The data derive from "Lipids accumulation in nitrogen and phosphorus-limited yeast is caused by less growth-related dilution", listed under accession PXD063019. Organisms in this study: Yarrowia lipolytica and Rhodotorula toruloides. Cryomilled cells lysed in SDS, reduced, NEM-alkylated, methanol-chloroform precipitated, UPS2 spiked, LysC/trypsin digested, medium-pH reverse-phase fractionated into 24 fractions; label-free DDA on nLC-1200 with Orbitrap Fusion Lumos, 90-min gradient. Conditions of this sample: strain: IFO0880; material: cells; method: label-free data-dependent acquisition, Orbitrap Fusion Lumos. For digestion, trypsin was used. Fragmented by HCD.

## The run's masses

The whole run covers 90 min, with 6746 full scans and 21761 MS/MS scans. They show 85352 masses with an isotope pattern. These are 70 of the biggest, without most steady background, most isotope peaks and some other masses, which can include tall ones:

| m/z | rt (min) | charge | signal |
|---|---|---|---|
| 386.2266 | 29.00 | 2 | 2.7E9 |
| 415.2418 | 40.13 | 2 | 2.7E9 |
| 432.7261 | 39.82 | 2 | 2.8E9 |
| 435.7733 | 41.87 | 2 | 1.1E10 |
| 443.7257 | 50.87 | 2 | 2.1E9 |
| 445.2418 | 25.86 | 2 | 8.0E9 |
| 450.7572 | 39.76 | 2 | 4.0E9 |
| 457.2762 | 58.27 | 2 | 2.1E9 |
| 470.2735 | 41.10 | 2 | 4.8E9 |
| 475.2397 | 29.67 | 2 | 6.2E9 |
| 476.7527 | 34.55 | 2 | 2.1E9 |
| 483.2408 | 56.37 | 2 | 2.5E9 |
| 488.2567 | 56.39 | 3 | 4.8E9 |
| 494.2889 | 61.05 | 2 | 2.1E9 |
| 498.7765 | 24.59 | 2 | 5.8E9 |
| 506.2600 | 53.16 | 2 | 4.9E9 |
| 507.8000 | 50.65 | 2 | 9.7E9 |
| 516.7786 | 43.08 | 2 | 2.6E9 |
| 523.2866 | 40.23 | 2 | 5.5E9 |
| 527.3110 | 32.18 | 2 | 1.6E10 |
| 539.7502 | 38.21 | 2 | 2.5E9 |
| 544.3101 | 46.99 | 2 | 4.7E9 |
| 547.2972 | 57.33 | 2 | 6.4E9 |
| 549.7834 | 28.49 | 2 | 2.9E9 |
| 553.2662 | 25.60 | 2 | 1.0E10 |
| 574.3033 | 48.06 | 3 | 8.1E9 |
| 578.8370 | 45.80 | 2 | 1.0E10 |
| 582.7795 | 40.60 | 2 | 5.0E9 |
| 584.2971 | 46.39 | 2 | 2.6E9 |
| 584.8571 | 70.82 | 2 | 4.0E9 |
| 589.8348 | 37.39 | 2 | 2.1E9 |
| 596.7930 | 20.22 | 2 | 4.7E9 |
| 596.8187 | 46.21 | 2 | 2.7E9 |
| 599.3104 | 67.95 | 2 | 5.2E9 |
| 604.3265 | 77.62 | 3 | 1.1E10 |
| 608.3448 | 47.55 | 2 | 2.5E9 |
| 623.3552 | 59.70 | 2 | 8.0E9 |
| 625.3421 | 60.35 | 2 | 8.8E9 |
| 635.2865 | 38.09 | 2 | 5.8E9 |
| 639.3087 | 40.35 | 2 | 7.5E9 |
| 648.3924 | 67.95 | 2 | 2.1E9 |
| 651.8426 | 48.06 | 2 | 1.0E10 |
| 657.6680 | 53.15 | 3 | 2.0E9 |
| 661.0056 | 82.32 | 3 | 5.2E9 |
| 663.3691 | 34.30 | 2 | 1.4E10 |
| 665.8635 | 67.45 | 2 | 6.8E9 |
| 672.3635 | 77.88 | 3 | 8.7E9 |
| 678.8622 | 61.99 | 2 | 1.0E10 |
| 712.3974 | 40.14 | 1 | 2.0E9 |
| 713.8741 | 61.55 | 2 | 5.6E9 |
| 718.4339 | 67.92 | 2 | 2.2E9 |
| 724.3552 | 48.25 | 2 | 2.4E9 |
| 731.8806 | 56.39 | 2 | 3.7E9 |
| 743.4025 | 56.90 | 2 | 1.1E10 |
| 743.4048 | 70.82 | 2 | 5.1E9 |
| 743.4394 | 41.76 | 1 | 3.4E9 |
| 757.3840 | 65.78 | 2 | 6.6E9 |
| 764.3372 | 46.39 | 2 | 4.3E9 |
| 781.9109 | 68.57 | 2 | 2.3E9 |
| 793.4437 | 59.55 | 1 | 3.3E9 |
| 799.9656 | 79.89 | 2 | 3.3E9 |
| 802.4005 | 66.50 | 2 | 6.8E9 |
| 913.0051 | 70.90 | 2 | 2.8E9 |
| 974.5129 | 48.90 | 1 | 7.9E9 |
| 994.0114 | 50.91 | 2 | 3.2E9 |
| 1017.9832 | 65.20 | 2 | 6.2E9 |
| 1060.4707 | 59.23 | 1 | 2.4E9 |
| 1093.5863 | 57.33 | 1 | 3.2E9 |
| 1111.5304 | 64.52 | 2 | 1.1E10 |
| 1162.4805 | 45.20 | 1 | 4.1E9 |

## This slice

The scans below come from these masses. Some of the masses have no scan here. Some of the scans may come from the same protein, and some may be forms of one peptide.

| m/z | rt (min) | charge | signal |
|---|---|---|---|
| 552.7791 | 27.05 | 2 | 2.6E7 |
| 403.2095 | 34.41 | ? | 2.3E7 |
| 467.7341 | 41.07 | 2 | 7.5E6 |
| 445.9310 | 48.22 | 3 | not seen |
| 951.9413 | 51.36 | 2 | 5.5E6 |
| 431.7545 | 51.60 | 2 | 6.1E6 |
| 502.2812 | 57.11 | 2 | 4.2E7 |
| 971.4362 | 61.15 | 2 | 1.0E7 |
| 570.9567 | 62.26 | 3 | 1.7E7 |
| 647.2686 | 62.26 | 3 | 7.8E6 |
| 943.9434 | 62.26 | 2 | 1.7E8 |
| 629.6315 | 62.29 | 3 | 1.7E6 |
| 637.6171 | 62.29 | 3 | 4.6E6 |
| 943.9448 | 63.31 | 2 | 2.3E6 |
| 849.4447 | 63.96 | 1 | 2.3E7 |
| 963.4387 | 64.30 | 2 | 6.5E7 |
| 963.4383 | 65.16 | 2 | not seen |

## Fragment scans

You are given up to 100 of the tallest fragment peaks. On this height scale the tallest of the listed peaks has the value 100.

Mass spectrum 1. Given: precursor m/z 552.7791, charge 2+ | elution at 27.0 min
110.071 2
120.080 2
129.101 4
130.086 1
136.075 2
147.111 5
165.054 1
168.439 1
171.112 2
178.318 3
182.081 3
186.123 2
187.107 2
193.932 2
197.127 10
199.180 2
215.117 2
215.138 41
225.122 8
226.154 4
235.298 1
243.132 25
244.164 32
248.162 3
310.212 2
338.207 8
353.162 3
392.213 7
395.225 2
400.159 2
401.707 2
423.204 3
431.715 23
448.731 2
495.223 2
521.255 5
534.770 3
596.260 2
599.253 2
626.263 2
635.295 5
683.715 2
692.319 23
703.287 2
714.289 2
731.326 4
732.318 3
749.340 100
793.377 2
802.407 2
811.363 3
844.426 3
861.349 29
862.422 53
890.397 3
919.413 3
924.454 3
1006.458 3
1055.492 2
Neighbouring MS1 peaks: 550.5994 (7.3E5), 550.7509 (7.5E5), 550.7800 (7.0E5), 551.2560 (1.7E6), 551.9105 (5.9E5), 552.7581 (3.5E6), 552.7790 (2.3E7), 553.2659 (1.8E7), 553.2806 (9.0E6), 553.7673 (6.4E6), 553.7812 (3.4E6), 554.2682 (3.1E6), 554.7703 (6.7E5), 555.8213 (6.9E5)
Annotation: y1-18 (129.101) | y1-17 (130.086) | y1 (147.111) | int LG (171.112) | a2 (215.138) | b2-18 (225.122) | b2 (243.132) | y2 (248.162) | b3-18 (338.207) | y4 (392.213) | b4-18 (395.225) | y9-17(2+) (423.204) | y9(2+) (431.715) | y5 (521.255) | y6 (635.295) | y7 (692.319) | y8-18 (731.326) | y8-17 (732.318) | y8 (749.340) | y9 (862.422)
Assignment: ELLGGNEGSTK - 0.99
Protein: FGENESH: predicted gene_3.244 protein (FGENESH: predicted gene_3.244, A0A0K3CBC3)

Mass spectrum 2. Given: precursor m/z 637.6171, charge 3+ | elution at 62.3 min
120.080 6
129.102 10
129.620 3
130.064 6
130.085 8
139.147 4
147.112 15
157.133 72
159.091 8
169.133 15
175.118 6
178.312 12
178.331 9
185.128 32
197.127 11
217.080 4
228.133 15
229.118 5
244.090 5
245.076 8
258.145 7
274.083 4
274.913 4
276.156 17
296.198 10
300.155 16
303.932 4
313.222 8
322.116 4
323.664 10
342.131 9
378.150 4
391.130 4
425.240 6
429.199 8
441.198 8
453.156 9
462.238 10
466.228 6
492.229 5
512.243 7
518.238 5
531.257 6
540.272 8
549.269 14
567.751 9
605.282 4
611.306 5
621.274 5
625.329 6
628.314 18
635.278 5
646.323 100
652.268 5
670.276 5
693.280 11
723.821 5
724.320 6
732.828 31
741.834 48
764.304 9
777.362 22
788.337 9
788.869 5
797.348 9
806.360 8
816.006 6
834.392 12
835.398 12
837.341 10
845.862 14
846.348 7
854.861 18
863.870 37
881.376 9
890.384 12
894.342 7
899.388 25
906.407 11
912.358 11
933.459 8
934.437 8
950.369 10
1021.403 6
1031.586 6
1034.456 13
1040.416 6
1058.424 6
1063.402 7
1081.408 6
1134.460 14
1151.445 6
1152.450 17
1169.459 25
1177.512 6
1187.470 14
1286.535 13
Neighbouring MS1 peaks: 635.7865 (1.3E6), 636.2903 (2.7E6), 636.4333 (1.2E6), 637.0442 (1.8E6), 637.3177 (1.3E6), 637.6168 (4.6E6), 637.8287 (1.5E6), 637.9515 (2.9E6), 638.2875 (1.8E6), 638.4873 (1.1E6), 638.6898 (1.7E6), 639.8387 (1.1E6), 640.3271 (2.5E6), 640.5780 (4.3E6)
Annotation: y1-18 (129.102) | y1-17 (130.085) | y1 (147.112) | a2 (157.133) | imm W (159.091) | int PV-28 (169.133) | b2 (185.128) | int PV (197.127) | int DE (245.076) | y2-18 (258.145) | y2 (276.156) | int PVV (296.198) | b3 (300.155) | y5(2+) (323.664) | int DEP (342.131) | int EPVV (425.240) | b4 (429.199) | int DEPV (441.198) | y3 (462.238) | y4-18 (531.257) | y4 (549.269) | b6 (625.329) | y5-18 (628.314) | y5 (646.323) | y12-18(2+) (732.828) | y12(2+) (741.834) | y6 (777.362) | y13-18(2+) (797.348) | y13(2+) (806.360) | y14-18(2+) (854.861) | y14(2+) (863.870) | y15-18(2+) (890.384) | y15(2+) (899.388) | y7 (906.407) | y8 (1034.456) | y9-18 (1169.459) | y9 (1187.470) | y10 (1286.535)
Assignment: LADEPVVEQEMPSWEK plus an aluminium ion in place of three protons (+23.958 Da), site not determined - 0.90
Protein: BY PROTMAP: gi|472581643|gb|EMS19371.1| zinc finger, PHD-type protein [Rhodosporidium toruloides NP11] (FGENESH: predicted gene_9.509, A0A0K3CKU7)

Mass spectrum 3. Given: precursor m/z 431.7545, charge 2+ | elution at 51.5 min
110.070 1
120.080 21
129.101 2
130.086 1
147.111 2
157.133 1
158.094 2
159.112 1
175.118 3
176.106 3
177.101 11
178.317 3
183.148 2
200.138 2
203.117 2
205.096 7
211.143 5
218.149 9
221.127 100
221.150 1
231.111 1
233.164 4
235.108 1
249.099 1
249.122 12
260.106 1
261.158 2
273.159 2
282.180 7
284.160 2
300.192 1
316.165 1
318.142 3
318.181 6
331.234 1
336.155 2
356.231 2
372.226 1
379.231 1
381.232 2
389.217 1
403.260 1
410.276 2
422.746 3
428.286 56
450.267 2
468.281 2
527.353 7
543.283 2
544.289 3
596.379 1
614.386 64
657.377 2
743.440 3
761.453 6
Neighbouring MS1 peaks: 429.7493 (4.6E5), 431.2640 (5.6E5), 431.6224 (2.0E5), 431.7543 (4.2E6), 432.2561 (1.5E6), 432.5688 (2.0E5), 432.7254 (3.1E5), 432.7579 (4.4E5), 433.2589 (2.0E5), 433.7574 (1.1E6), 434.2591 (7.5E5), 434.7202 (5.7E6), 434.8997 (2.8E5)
Annotation: imm F (120.080) | y1-18 (129.101) | y1-17 (130.086) | y1 (147.111) | int PL-28 (183.148) | y2-18 (200.138) | int PL (211.143) | y2 (218.149) | a2 (221.127) | b2-18 (231.111) | int FS (235.108) | b2 (249.122) | int PLA (282.180) | int SVP (284.160) | b3-18 (318.142) | y3 (331.234) | b3 (336.155) | y7-18(2+) (372.226) | y7(2+) (381.232) | y4-18 (410.276) | prec-18(2+) (422.746) | y4 (428.286) | y5 (527.353) | y6-18 (596.379) | y6 (614.386) | y7-18 (743.440) | y7 (761.453)
Assignment: TFSVPLAK - 0.99
Protein: FGENESH: predicted gene_10.64 protein (FGENESH: predicted gene_10.64, A0A0K3CQA6)

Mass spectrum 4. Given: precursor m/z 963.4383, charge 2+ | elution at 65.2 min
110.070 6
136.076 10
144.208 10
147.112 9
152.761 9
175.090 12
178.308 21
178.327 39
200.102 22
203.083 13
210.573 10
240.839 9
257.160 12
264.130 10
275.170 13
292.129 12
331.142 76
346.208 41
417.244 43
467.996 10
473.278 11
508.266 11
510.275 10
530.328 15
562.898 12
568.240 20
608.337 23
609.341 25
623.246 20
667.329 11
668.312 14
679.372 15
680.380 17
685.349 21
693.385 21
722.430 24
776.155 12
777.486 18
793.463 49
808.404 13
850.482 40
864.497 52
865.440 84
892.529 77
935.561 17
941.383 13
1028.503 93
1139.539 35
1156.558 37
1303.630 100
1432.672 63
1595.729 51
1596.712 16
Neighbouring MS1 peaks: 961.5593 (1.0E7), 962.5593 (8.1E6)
Annotation: imm Y (136.076) | y1 (147.112) | a2 (175.090) | int AQ (200.102) | b2 (203.083) | y2-18 (257.160) | y2 (275.170) | int QY (292.129) | b3 (331.142) | y3 (346.208) | y4 (417.244) | y5 (530.328) | int QYEF (568.240) | b5 (623.246) | y6 (693.385) | y8 (865.440) | y9 (1028.503) | y10-17 (1139.539) | y10 (1156.558) | y11 (1303.630) | y12 (1432.672) | y13 (1595.729)
Assignment: MAQYEFQYGDYLAAQK - 0.99
Protein: mRNA 3'-end-processing protein RNA14 (FGENESH: predicted gene_1.89, A0A0K3C5W3)

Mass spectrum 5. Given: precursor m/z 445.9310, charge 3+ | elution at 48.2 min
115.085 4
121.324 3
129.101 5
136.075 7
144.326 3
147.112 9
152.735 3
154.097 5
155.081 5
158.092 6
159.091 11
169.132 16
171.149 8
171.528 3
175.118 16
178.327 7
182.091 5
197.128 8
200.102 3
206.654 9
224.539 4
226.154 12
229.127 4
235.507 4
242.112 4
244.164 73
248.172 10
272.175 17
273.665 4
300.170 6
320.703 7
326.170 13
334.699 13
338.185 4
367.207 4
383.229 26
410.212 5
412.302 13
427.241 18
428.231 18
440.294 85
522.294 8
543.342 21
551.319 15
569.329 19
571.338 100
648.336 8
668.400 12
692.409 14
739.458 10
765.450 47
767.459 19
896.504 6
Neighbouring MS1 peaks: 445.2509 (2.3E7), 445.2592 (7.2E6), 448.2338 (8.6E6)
Annotation: y1-18 (129.101) | y1 (147.112) | int PV-28 (169.132) | int PV (197.128) | y2-18 (226.154) | y2 (244.164) | int PVE (326.170) | b6(2+) (334.699) | y7(2+) (383.229) | a4 (412.302) | b4 (440.294) | int PVEPV (522.294) | a5 (543.342) | y5-18 (551.319) | y5 (569.329) | b5 (571.338) | y7 (765.450) | b7 (767.459) | b8 (896.504)
Assignment: LRAVMPVEPVPK - 0.99
Protein: Methionine aminopeptidase (Rt10032_c16g5725, A0A511KMV2)

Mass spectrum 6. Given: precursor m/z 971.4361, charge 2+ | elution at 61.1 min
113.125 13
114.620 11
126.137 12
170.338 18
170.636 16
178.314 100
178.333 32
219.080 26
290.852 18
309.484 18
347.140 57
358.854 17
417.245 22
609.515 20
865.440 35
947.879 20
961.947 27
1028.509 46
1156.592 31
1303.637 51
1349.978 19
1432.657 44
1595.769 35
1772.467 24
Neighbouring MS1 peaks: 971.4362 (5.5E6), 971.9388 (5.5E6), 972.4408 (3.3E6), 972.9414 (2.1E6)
Relative to scan 4, this peptide measures about 16.00 Da heavier. Recurring here: that scan's y4, y8, y9, y11 and y12. Moved by the same mass: scan 4's b2 to 219.080, b3 to 347.140.
Annotation: b2 (219.080) | b3 (347.140) | y4 (417.245) | y8 (865.440) | y9 (1028.509) | y11 (1303.637) | y12 (1432.657) | y13 (1595.769)
Assignment: M[Oxidation]AQYEFQYGDYLAAQK - 0.90
Protein: mRNA 3'-end-processing protein RNA14 (FGENESH: predicted gene_1.89, A0A0K3C5W3)

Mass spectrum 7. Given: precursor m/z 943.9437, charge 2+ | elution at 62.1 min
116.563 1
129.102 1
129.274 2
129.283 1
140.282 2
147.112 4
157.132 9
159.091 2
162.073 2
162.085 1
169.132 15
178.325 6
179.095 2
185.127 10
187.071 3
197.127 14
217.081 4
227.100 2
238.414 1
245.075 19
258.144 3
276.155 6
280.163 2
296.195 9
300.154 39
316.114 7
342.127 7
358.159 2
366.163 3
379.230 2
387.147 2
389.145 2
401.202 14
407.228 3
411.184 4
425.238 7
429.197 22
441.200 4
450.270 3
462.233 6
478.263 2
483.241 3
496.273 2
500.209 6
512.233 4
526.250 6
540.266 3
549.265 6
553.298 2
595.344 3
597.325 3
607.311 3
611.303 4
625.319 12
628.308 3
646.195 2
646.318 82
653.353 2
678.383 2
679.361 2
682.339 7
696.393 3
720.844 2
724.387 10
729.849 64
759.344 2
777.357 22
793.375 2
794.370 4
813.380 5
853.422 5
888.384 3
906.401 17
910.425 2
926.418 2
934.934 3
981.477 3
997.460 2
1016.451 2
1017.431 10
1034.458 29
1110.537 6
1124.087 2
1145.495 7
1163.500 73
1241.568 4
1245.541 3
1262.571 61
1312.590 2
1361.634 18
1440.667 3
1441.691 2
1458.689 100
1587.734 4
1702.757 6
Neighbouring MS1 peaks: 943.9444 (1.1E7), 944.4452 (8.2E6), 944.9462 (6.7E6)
Relative to scan 2, the neutral mass is about 23.96 Da lighter. Recurring here: scan 2's y1, y2, y3, y4, y5, y6, y7 and y8. Shifted by that mass, divided by the ion's charge: that scan's y9 to 1163.500, y10 to 1262.571, y12(2+) to 729.849, y13(2+) to 794.370.
Annotation: y1-18 (129.102) | y1 (147.112) | a2 (157.132) | imm W (159.091) | int PV-28 (169.132) | b2 (185.127) | int AD (187.071) | int PV (197.127) | int DE-28 (217.081) | int EP (227.100) | int DE (245.075) | y2-18 (258.144) | y2 (276.155) | int PVV (296.195) | b3 (300.154) | int ADE (316.114) | int DEP (342.127) | int EQE (387.147) | int QEM (389.145) | a4 (401.202) | b4-18 (411.184) | int EPVV (425.238) | b4 (429.197) | int DEPV (441.200) | y3 (462.233) | int PSWE (500.209) | b5 (526.250) | y4 (549.265) | int PVVEQ (553.298) | a6 (597.325) | b6-18 (607.311) | b6 (625.319) | y5-18 (628.308) | y5 (646.318) | int PVVEQE (682.339) | a7 (696.393) | y12-18(2+) (720.844) | b7 (724.387) | y12(2+) (729.849) | y6-18 (759.344) | y6 (777.357) | y13(2+) (794.370) | b8 (853.422) | y7-18 (888.384) | y7 (906.401) | prec-18(2+) (934.934) | b9 (981.477) | y8-18 (1016.451) | y8-17 (1017.431) | y8 (1034.458) | b10 (1110.537) | y9-18 (1145.495) | y9 (1163.500) | b11 (1241.568) | y10-17 (1245.541) | y10 (1262.571) | y11 (1361.634) | y12-18 (1440.667) | y12 (1458.689) | y13 (1587.734) | y14 (1702.757)
Assignment: LADEPVVEQEMPSWEK - 0.99
Protein: BY PROTMAP: gi|472581643|gb|EMS19371.1| zinc finger, PHD-type protein [Rhodosporidium toruloides NP11] (FGENESH: predicted gene_9.509, A0A0K3CKU7)

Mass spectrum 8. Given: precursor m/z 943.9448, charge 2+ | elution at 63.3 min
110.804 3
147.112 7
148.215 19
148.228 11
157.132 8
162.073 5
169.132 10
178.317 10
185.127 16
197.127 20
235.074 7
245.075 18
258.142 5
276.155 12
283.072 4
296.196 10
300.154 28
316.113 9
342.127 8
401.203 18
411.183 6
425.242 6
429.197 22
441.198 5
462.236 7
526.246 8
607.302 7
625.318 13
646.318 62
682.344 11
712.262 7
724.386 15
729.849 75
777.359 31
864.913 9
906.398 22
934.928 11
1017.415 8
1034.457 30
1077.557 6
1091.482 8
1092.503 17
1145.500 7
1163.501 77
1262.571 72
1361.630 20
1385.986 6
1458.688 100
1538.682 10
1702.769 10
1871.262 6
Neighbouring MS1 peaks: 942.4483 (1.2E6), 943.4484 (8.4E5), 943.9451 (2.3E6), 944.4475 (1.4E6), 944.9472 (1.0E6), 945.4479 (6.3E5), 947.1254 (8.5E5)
Same precursor as scan 7. Shared peaks include scan 7's y7, y8, y9, y10, y11, y12, y12(2+) and y14.
Annotation: y1 (147.112) | a2 (157.132) | int PV-28 (169.132) | b2 (185.127) | int PV (197.127) | int DE (245.075) | y2-18 (258.142) | y2 (276.155) | int PVV (296.196) | b3 (300.154) | int ADE (316.113) | int DEP (342.127) | a4 (401.203) | b4-18 (411.183) | b4 (429.197) | int DEPV (441.198) | y3 (462.236) | b5 (526.246) | b6-18 (607.302) | b6 (625.318) | y5 (646.318) | int PVVEQE (682.344) | b7 (724.386) | y12(2+) (729.849) | y6 (777.359) | y7 (906.398) | y8 (1034.457) | y9-18 (1145.500) | y9 (1163.501) | y10 (1262.571) | y11 (1361.630) | y12 (1458.688) | y14 (1702.769)
Assignment: LADEPVVEQEMPSWEK - 0.99
Protein: BY PROTMAP: gi|472581643|gb|EMS19371.1| zinc finger, PHD-type protein [Rhodosporidium toruloides NP11] (FGENESH: predicted gene_9.509, A0A0K3CKU7)

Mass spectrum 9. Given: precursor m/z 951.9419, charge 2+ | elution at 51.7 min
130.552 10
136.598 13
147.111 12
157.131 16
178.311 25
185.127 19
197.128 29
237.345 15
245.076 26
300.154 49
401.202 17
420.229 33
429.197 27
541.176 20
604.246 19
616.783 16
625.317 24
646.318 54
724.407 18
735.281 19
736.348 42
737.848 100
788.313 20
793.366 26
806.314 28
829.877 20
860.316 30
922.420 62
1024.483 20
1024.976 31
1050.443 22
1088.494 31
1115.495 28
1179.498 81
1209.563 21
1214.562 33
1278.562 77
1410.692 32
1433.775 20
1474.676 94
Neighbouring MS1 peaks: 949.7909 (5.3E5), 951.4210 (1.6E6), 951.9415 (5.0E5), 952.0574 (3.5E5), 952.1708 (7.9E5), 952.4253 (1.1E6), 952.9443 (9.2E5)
Relative to scan 8, the neutral mass is about 15.99 Da heavier. The peaks in common include that scan's b2, b3, b4, b6, y1 and y5. Moved by the same mass: scan 8's y6 to 793.366, y8 to 1050.443, y9 to 1179.498, y10 to 1278.562, y12 to 1474.676.
Annotation: y1 (147.111) | a2 (157.131) | b2 (185.127) | int PV (197.128) | int DE (245.076) | b3 (300.154) | a4 (401.202) | b4 (429.197) | b6 (625.317) | y5 (646.318) | y12(2+) (737.848) | y6 (793.366) | y8 (1050.443) | y9-64 (1115.495) | y9 (1179.498) | y10-64 (1214.562) | y10 (1278.562) | y12-64 (1410.692) | y12 (1474.676)
Assignment: LADEPVVEQEM[Oxidation]PSWEK - 0.99
Protein: BY PROTMAP: gi|472581643|gb|EMS19371.1| zinc finger, PHD-type protein [Rhodosporidium toruloides NP11] (FGENESH: predicted gene_9.509, A0A0K3CKU7)

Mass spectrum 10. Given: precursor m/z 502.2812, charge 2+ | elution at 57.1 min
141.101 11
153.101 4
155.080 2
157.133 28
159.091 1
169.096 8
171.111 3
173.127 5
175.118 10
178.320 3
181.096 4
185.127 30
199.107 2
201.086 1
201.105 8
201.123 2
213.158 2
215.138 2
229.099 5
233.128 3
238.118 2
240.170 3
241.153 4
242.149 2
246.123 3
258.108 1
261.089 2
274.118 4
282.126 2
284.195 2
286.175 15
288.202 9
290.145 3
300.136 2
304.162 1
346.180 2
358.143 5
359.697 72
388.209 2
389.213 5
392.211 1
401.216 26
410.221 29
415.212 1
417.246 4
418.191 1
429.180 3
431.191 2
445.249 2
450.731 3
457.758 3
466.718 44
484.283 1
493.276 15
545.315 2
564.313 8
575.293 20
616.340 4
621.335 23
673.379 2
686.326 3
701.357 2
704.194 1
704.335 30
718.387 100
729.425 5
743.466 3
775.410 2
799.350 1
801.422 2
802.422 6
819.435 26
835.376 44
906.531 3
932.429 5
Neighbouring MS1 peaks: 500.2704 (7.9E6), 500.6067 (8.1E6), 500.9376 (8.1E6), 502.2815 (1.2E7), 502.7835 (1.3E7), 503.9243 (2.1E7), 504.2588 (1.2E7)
Annotation: int PG (155.080) | a2 (157.133) | int TP-28 (171.111) | y1 (175.118) | int TP-18 (181.096) | b2 (185.127) | int TP (199.107) | int LT (215.138) | b3 (286.175) | y2 (288.202) | y6(2+) (359.697) | y7-18(2+) (401.216) | y7(2+) (410.221) | y3 (417.246) | int PGFE (431.191) | y8-18(2+) (457.758) | prec-18(2+) (493.276) | y4 (564.313) | y5 (621.335) | y6-17 (701.357) | y6 (718.387) | y7-18 (801.422) | y7 (819.435)
Assignment: ALTPGFELR - 0.99
Protein: Proteophosphoglycan ppg4 (FGENESH: predicted gene_14.109, A0A0K3CNX5)

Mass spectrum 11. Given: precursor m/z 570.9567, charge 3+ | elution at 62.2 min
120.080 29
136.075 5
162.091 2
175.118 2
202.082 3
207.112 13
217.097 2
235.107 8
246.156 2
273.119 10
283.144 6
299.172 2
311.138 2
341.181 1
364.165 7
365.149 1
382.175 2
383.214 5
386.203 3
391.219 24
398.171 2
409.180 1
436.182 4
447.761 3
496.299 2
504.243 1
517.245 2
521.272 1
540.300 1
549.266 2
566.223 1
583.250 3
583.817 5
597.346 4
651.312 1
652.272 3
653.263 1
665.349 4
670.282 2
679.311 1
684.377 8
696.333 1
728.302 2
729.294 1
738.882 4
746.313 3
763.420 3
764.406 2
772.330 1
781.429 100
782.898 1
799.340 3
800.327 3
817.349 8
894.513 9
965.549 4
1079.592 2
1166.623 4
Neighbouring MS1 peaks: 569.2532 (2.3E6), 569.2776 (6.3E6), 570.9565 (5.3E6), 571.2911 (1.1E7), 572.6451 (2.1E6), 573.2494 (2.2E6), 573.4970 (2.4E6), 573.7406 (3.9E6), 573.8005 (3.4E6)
Annotation: imm F (120.080) | imm Y (136.075) | y1 (175.118) | int SN (202.082) | a2 (207.112) | b2-18 (217.097) | b2 (235.107) | y2 (246.156) | int SNA (273.119) | int FY-28 (283.144) | int NAL (299.172) | int FY (311.138) | b3-18 (364.165) | b3 (382.175) | y3 (383.214) | int SNAL (386.203) | y7(2+) (391.219) | int SFY (398.171) | int YSNA (436.182) | y8(2+) (447.761) | y4 (496.299) | y10(2+) (540.300) | y11(2+) (583.817) | y5 (597.346) | y12(2+) (665.349) | y6 (684.377) | b6-18 (728.302) | y13(2+) (738.882) | b6 (746.313) | y7-18 (763.420) | y7-17 (764.406) | y7 (781.429) | b7-18 (799.340) | b7-17 (800.327) | b7 (817.349) | y8 (894.513) | y9 (965.549) | y10 (1079.592) | y11 (1166.623)
Assignment: FSFYSNALPSTIHAR - 0.99
Protein: RHTO0S15e05028g1_1 (RHTO0S_15e05028g, A0A061BDJ0)

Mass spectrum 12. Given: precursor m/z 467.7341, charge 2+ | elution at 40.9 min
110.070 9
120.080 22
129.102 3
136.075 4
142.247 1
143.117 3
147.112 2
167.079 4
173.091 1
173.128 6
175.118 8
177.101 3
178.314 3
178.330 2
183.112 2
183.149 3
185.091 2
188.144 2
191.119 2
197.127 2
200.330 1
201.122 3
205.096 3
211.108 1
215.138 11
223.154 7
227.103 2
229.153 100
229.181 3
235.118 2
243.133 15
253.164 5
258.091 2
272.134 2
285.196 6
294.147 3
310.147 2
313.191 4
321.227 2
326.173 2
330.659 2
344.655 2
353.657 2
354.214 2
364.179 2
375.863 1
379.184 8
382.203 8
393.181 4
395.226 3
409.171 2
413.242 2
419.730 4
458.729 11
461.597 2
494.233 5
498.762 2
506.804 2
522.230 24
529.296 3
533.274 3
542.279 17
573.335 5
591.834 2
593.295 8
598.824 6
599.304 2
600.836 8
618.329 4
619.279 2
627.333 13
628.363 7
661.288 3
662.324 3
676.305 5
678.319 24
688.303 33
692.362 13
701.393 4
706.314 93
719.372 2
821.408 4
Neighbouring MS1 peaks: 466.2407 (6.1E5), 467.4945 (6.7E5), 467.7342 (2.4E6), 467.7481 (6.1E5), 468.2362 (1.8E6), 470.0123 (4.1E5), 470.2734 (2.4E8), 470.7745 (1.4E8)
Annotation: imm Y (136.075) | int PS-18 (167.079) | int PS (185.091) | y2 (229.153) | b2 (272.134) | b5(2+) (310.147) | b6-18(2+) (344.655) | b6(2+) (353.657) | b7-18(2+) (393.181) | y4-18 (395.226) | y4 (413.242) | prec-18(2+) (458.729) | a4 (494.233) | b4 (522.230) | b5 (619.279) | a6 (678.319) | b6-18 (688.303) | b6 (706.314)
Assignment: RDSYPSPL - 0.65 / none of these - 0.35
Protein: Methionine aminopeptidase (Rt10032_c16g5725, A0A511KMV2), if the peptide is right

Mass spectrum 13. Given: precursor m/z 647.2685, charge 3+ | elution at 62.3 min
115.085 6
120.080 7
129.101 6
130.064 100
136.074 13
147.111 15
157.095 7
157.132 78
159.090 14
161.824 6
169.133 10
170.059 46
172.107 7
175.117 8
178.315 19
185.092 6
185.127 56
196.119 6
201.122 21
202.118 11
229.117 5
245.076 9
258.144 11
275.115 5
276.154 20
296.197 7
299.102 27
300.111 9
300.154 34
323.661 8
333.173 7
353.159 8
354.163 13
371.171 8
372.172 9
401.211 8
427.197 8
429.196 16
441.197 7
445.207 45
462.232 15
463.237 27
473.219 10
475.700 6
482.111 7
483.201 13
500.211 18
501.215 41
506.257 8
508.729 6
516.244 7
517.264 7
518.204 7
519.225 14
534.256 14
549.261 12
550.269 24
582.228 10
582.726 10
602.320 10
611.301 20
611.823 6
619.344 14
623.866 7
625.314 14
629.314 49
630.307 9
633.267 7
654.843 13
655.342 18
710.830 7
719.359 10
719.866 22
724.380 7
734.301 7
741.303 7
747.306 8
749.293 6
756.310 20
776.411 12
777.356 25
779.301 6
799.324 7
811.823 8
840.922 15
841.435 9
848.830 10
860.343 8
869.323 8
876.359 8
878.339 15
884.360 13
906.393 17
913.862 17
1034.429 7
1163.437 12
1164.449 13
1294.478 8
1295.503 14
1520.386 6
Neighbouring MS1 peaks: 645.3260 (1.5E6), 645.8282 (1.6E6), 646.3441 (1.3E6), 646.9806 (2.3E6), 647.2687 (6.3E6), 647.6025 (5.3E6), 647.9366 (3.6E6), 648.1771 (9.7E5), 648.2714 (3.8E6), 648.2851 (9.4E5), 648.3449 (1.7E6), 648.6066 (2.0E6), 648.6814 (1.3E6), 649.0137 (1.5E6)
Relative to scan 8, the neutral mass is about 52.91 Da heavier. The peaks in common include scan 8's b4, b6, b7, y1, y2, y3, y6 and y7. Shifted by that mass, divided by the ion's charge: that scan's y12(2+) to 756.310.
Annotation: y1-18 (129.101) | y1 (147.111) | a2 (157.132) | imm W (159.090) | b2 (185.127) | y2-18 (258.144) | y2 (276.154) | int PVV (296.197) | b3 (300.154) | y5(2+) (323.661) | int PSW-18 (353.159) | int PSW (371.171) | b4 (429.196) | int DEPV (441.197) | y3-17 (445.207) | y3 (462.232) | int PSWE (500.211) | y8-18(2+) (508.729) | y4 (549.261) | b6 (625.314) | b7 (724.380) | y12-18(2+) (747.306) | y12(2+) (756.310) | y6 (777.356) | y13-18(2+) (811.823) | y14-18(2+) (869.323) | y14(2+) (878.339) | y7 (906.393) | y15(2+) (913.862) | b10 (1163.437) | b10 iso1 (1164.449) | b11 (1294.478)
Assignment: LADEPVVEQEMPSWEK plus an iron(III) ion in place of three protons (+52.911 Da), site not determined - 0.90
Protein: BY PROTMAP: gi|472581643|gb|EMS19371.1| zinc finger, PHD-type protein [Rhodosporidium toruloides NP11] (FGENESH: predicted gene_9.509, A0A0K3CKU7)

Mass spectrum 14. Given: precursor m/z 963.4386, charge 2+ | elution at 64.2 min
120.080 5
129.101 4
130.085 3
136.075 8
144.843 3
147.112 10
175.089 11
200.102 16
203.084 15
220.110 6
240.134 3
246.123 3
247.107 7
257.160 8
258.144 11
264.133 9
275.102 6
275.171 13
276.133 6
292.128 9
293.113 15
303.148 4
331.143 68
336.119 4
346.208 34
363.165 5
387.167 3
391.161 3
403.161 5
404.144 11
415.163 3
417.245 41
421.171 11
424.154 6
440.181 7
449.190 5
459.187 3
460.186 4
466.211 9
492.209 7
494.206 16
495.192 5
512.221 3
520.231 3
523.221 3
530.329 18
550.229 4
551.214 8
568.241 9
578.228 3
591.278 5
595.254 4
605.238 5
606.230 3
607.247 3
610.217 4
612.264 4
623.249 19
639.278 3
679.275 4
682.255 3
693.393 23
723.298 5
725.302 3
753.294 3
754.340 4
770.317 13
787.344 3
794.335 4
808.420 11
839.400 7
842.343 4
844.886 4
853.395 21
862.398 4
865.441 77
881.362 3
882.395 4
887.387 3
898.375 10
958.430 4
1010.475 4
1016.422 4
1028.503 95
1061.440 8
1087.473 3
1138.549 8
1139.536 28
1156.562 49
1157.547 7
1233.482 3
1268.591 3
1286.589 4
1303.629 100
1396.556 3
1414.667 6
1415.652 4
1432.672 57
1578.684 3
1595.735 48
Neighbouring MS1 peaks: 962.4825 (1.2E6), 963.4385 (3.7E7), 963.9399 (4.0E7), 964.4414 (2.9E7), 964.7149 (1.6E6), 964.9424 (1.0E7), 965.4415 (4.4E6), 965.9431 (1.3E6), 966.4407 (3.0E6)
Same precursor as scan 4. Recurring here: scan 4's y5, y6, y8, y9, y10, y11, y12 and y13.
Annotation: imm F (120.080) | y1-18 (129.101) | y1-17 (130.085) | imm Y (136.075) | y1 (147.112) | a2 (175.089) | int AQ (200.102) | b2 (203.084) | y2-18 (257.160) | y2-17 (258.144) | int QY-28 (264.133) | int YE-18 (275.102) | y2 (275.171) | int FQ (276.133) | int QY (292.128) | int YE (293.113) | a3 (303.148) | b3 (331.143) | int YGD (336.119) | y3 (346.208) | int AQY (363.165) | int QYE-18 (403.161) | y4 (417.245) | int QYE (421.171) | int YEF (440.181) | a4 (466.211) | int AQYE (492.209) | b4 (494.206) | y5 (530.329) | int QYEF (568.241) | a5 (595.254) | b5-18 (605.238) | b5 (623.249) | y6 (693.393) | b6-17 (753.294) | b6 (770.317) | y7 (808.420) | y14-18(2+) (853.395) | y14(2+) (862.398) | y8 (865.441) | b7 (898.375) | y9 (1028.503) | b8 (1061.440) | y10-18 (1138.549) | y10-17 (1139.536) | y10 (1156.562) | b10 (1233.482) | y11 (1303.629) | b11 (1396.556) | y12-18 (1414.667) | y12-17 (1415.652) | y12 (1432.672) | y13 (1595.735)
Assignment: MAQYEFQYGDYLAAQK - 0.99
Protein: mRNA 3'-end-processing protein RNA14 (FGENESH: predicted gene_1.89, A0A0K3C5W3)

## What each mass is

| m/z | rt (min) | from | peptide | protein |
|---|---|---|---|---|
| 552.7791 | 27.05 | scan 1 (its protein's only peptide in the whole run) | ELLGGNEGSTK | FGENESH: predicted gene_3.244 protein (A0A0K3CBC3) (rests on one peptide) |
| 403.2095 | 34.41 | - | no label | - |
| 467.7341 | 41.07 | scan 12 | RDSYPSPL (uncertain) | Methionine aminopeptidase (A0A511KMV2), if the peptide is right |
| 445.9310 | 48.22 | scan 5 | LRAVMPVEPVPK | Methionine aminopeptidase (A0A511KMV2) |
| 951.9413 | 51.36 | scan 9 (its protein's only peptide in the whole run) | LADEPVVEQEM[Oxidation]PSWEK | BY PROTMAP: gi|472581643|gb|EMS19371.1| zinc finger, PHD-type protein [Rhodosporidium toruloides NP11] (A0A0K3CKU7) (rests on one peptide) |
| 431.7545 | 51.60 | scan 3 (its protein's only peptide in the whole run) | TFSVPLAK | FGENESH: predicted gene_10.64 protein (A0A0K3CQA6) (rests on one peptide) |
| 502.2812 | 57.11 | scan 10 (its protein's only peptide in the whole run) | ALTPGFELR | Proteophosphoglycan ppg4 (A0A0K3CNX5) (rests on one peptide) |
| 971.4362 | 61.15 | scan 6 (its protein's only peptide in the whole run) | M[Oxidation]AQYEFQYGDYLAAQK | mRNA 3'-end-processing protein RNA14 (A0A0K3C5W3) (rests on one peptide) |
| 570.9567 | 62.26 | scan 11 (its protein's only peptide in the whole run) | FSFYSNALPSTIHAR | RHTO0S15e05028g1_1 (A0A061BDJ0) (rests on one peptide) |
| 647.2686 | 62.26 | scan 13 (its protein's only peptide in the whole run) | LADEPVVEQEMPSWEK + an iron(III) ion in place of three protons (+52.911 Da) (site open) | BY PROTMAP: gi|472581643|gb|EMS19371.1| zinc finger, PHD-type protein [Rhodosporidium toruloides NP11] (A0A0K3CKU7) (rests on one peptide) |
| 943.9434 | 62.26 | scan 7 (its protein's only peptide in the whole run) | LADEPVVEQEMPSWEK | BY PROTMAP: gi|472581643|gb|EMS19371.1| zinc finger, PHD-type protein [Rhodosporidium toruloides NP11] (A0A0K3CKU7) (rests on one peptide) |
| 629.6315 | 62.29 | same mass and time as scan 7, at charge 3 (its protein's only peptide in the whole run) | LADEPVVEQEMPSWEK | BY PROTMAP: gi|472581643|gb|EMS19371.1| zinc finger, PHD-type protein [Rhodosporidium toruloides NP11] (A0A0K3CKU7) (rests on one peptide) |
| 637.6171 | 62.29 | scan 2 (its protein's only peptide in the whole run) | LADEPVVEQEMPSWEK and an aluminium ion in place of three protons (+23.958 Da), position not fixed by the fragments | BY PROTMAP: gi|472581643|gb|EMS19371.1| zinc finger, PHD-type protein [Rhodosporidium toruloides NP11] (A0A0K3CKU7) (rests on one peptide) |
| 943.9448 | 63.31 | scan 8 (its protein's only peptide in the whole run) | LADEPVVEQEMPSWEK | BY PROTMAP: gi|472581643|gb|EMS19371.1| zinc finger, PHD-type protein [Rhodosporidium toruloides NP11] (A0A0K3CKU7) (rests on one peptide) |
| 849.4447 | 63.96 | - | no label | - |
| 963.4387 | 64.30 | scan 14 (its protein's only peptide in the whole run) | MAQYEFQYGDYLAAQK | mRNA 3'-end-processing protein RNA14 (A0A0K3C5W3) (rests on one peptide) |
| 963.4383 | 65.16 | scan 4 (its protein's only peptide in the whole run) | MAQYEFQYGDYLAAQK | mRNA 3'-end-processing protein RNA14 (A0A0K3C5W3) (rests on one peptide) |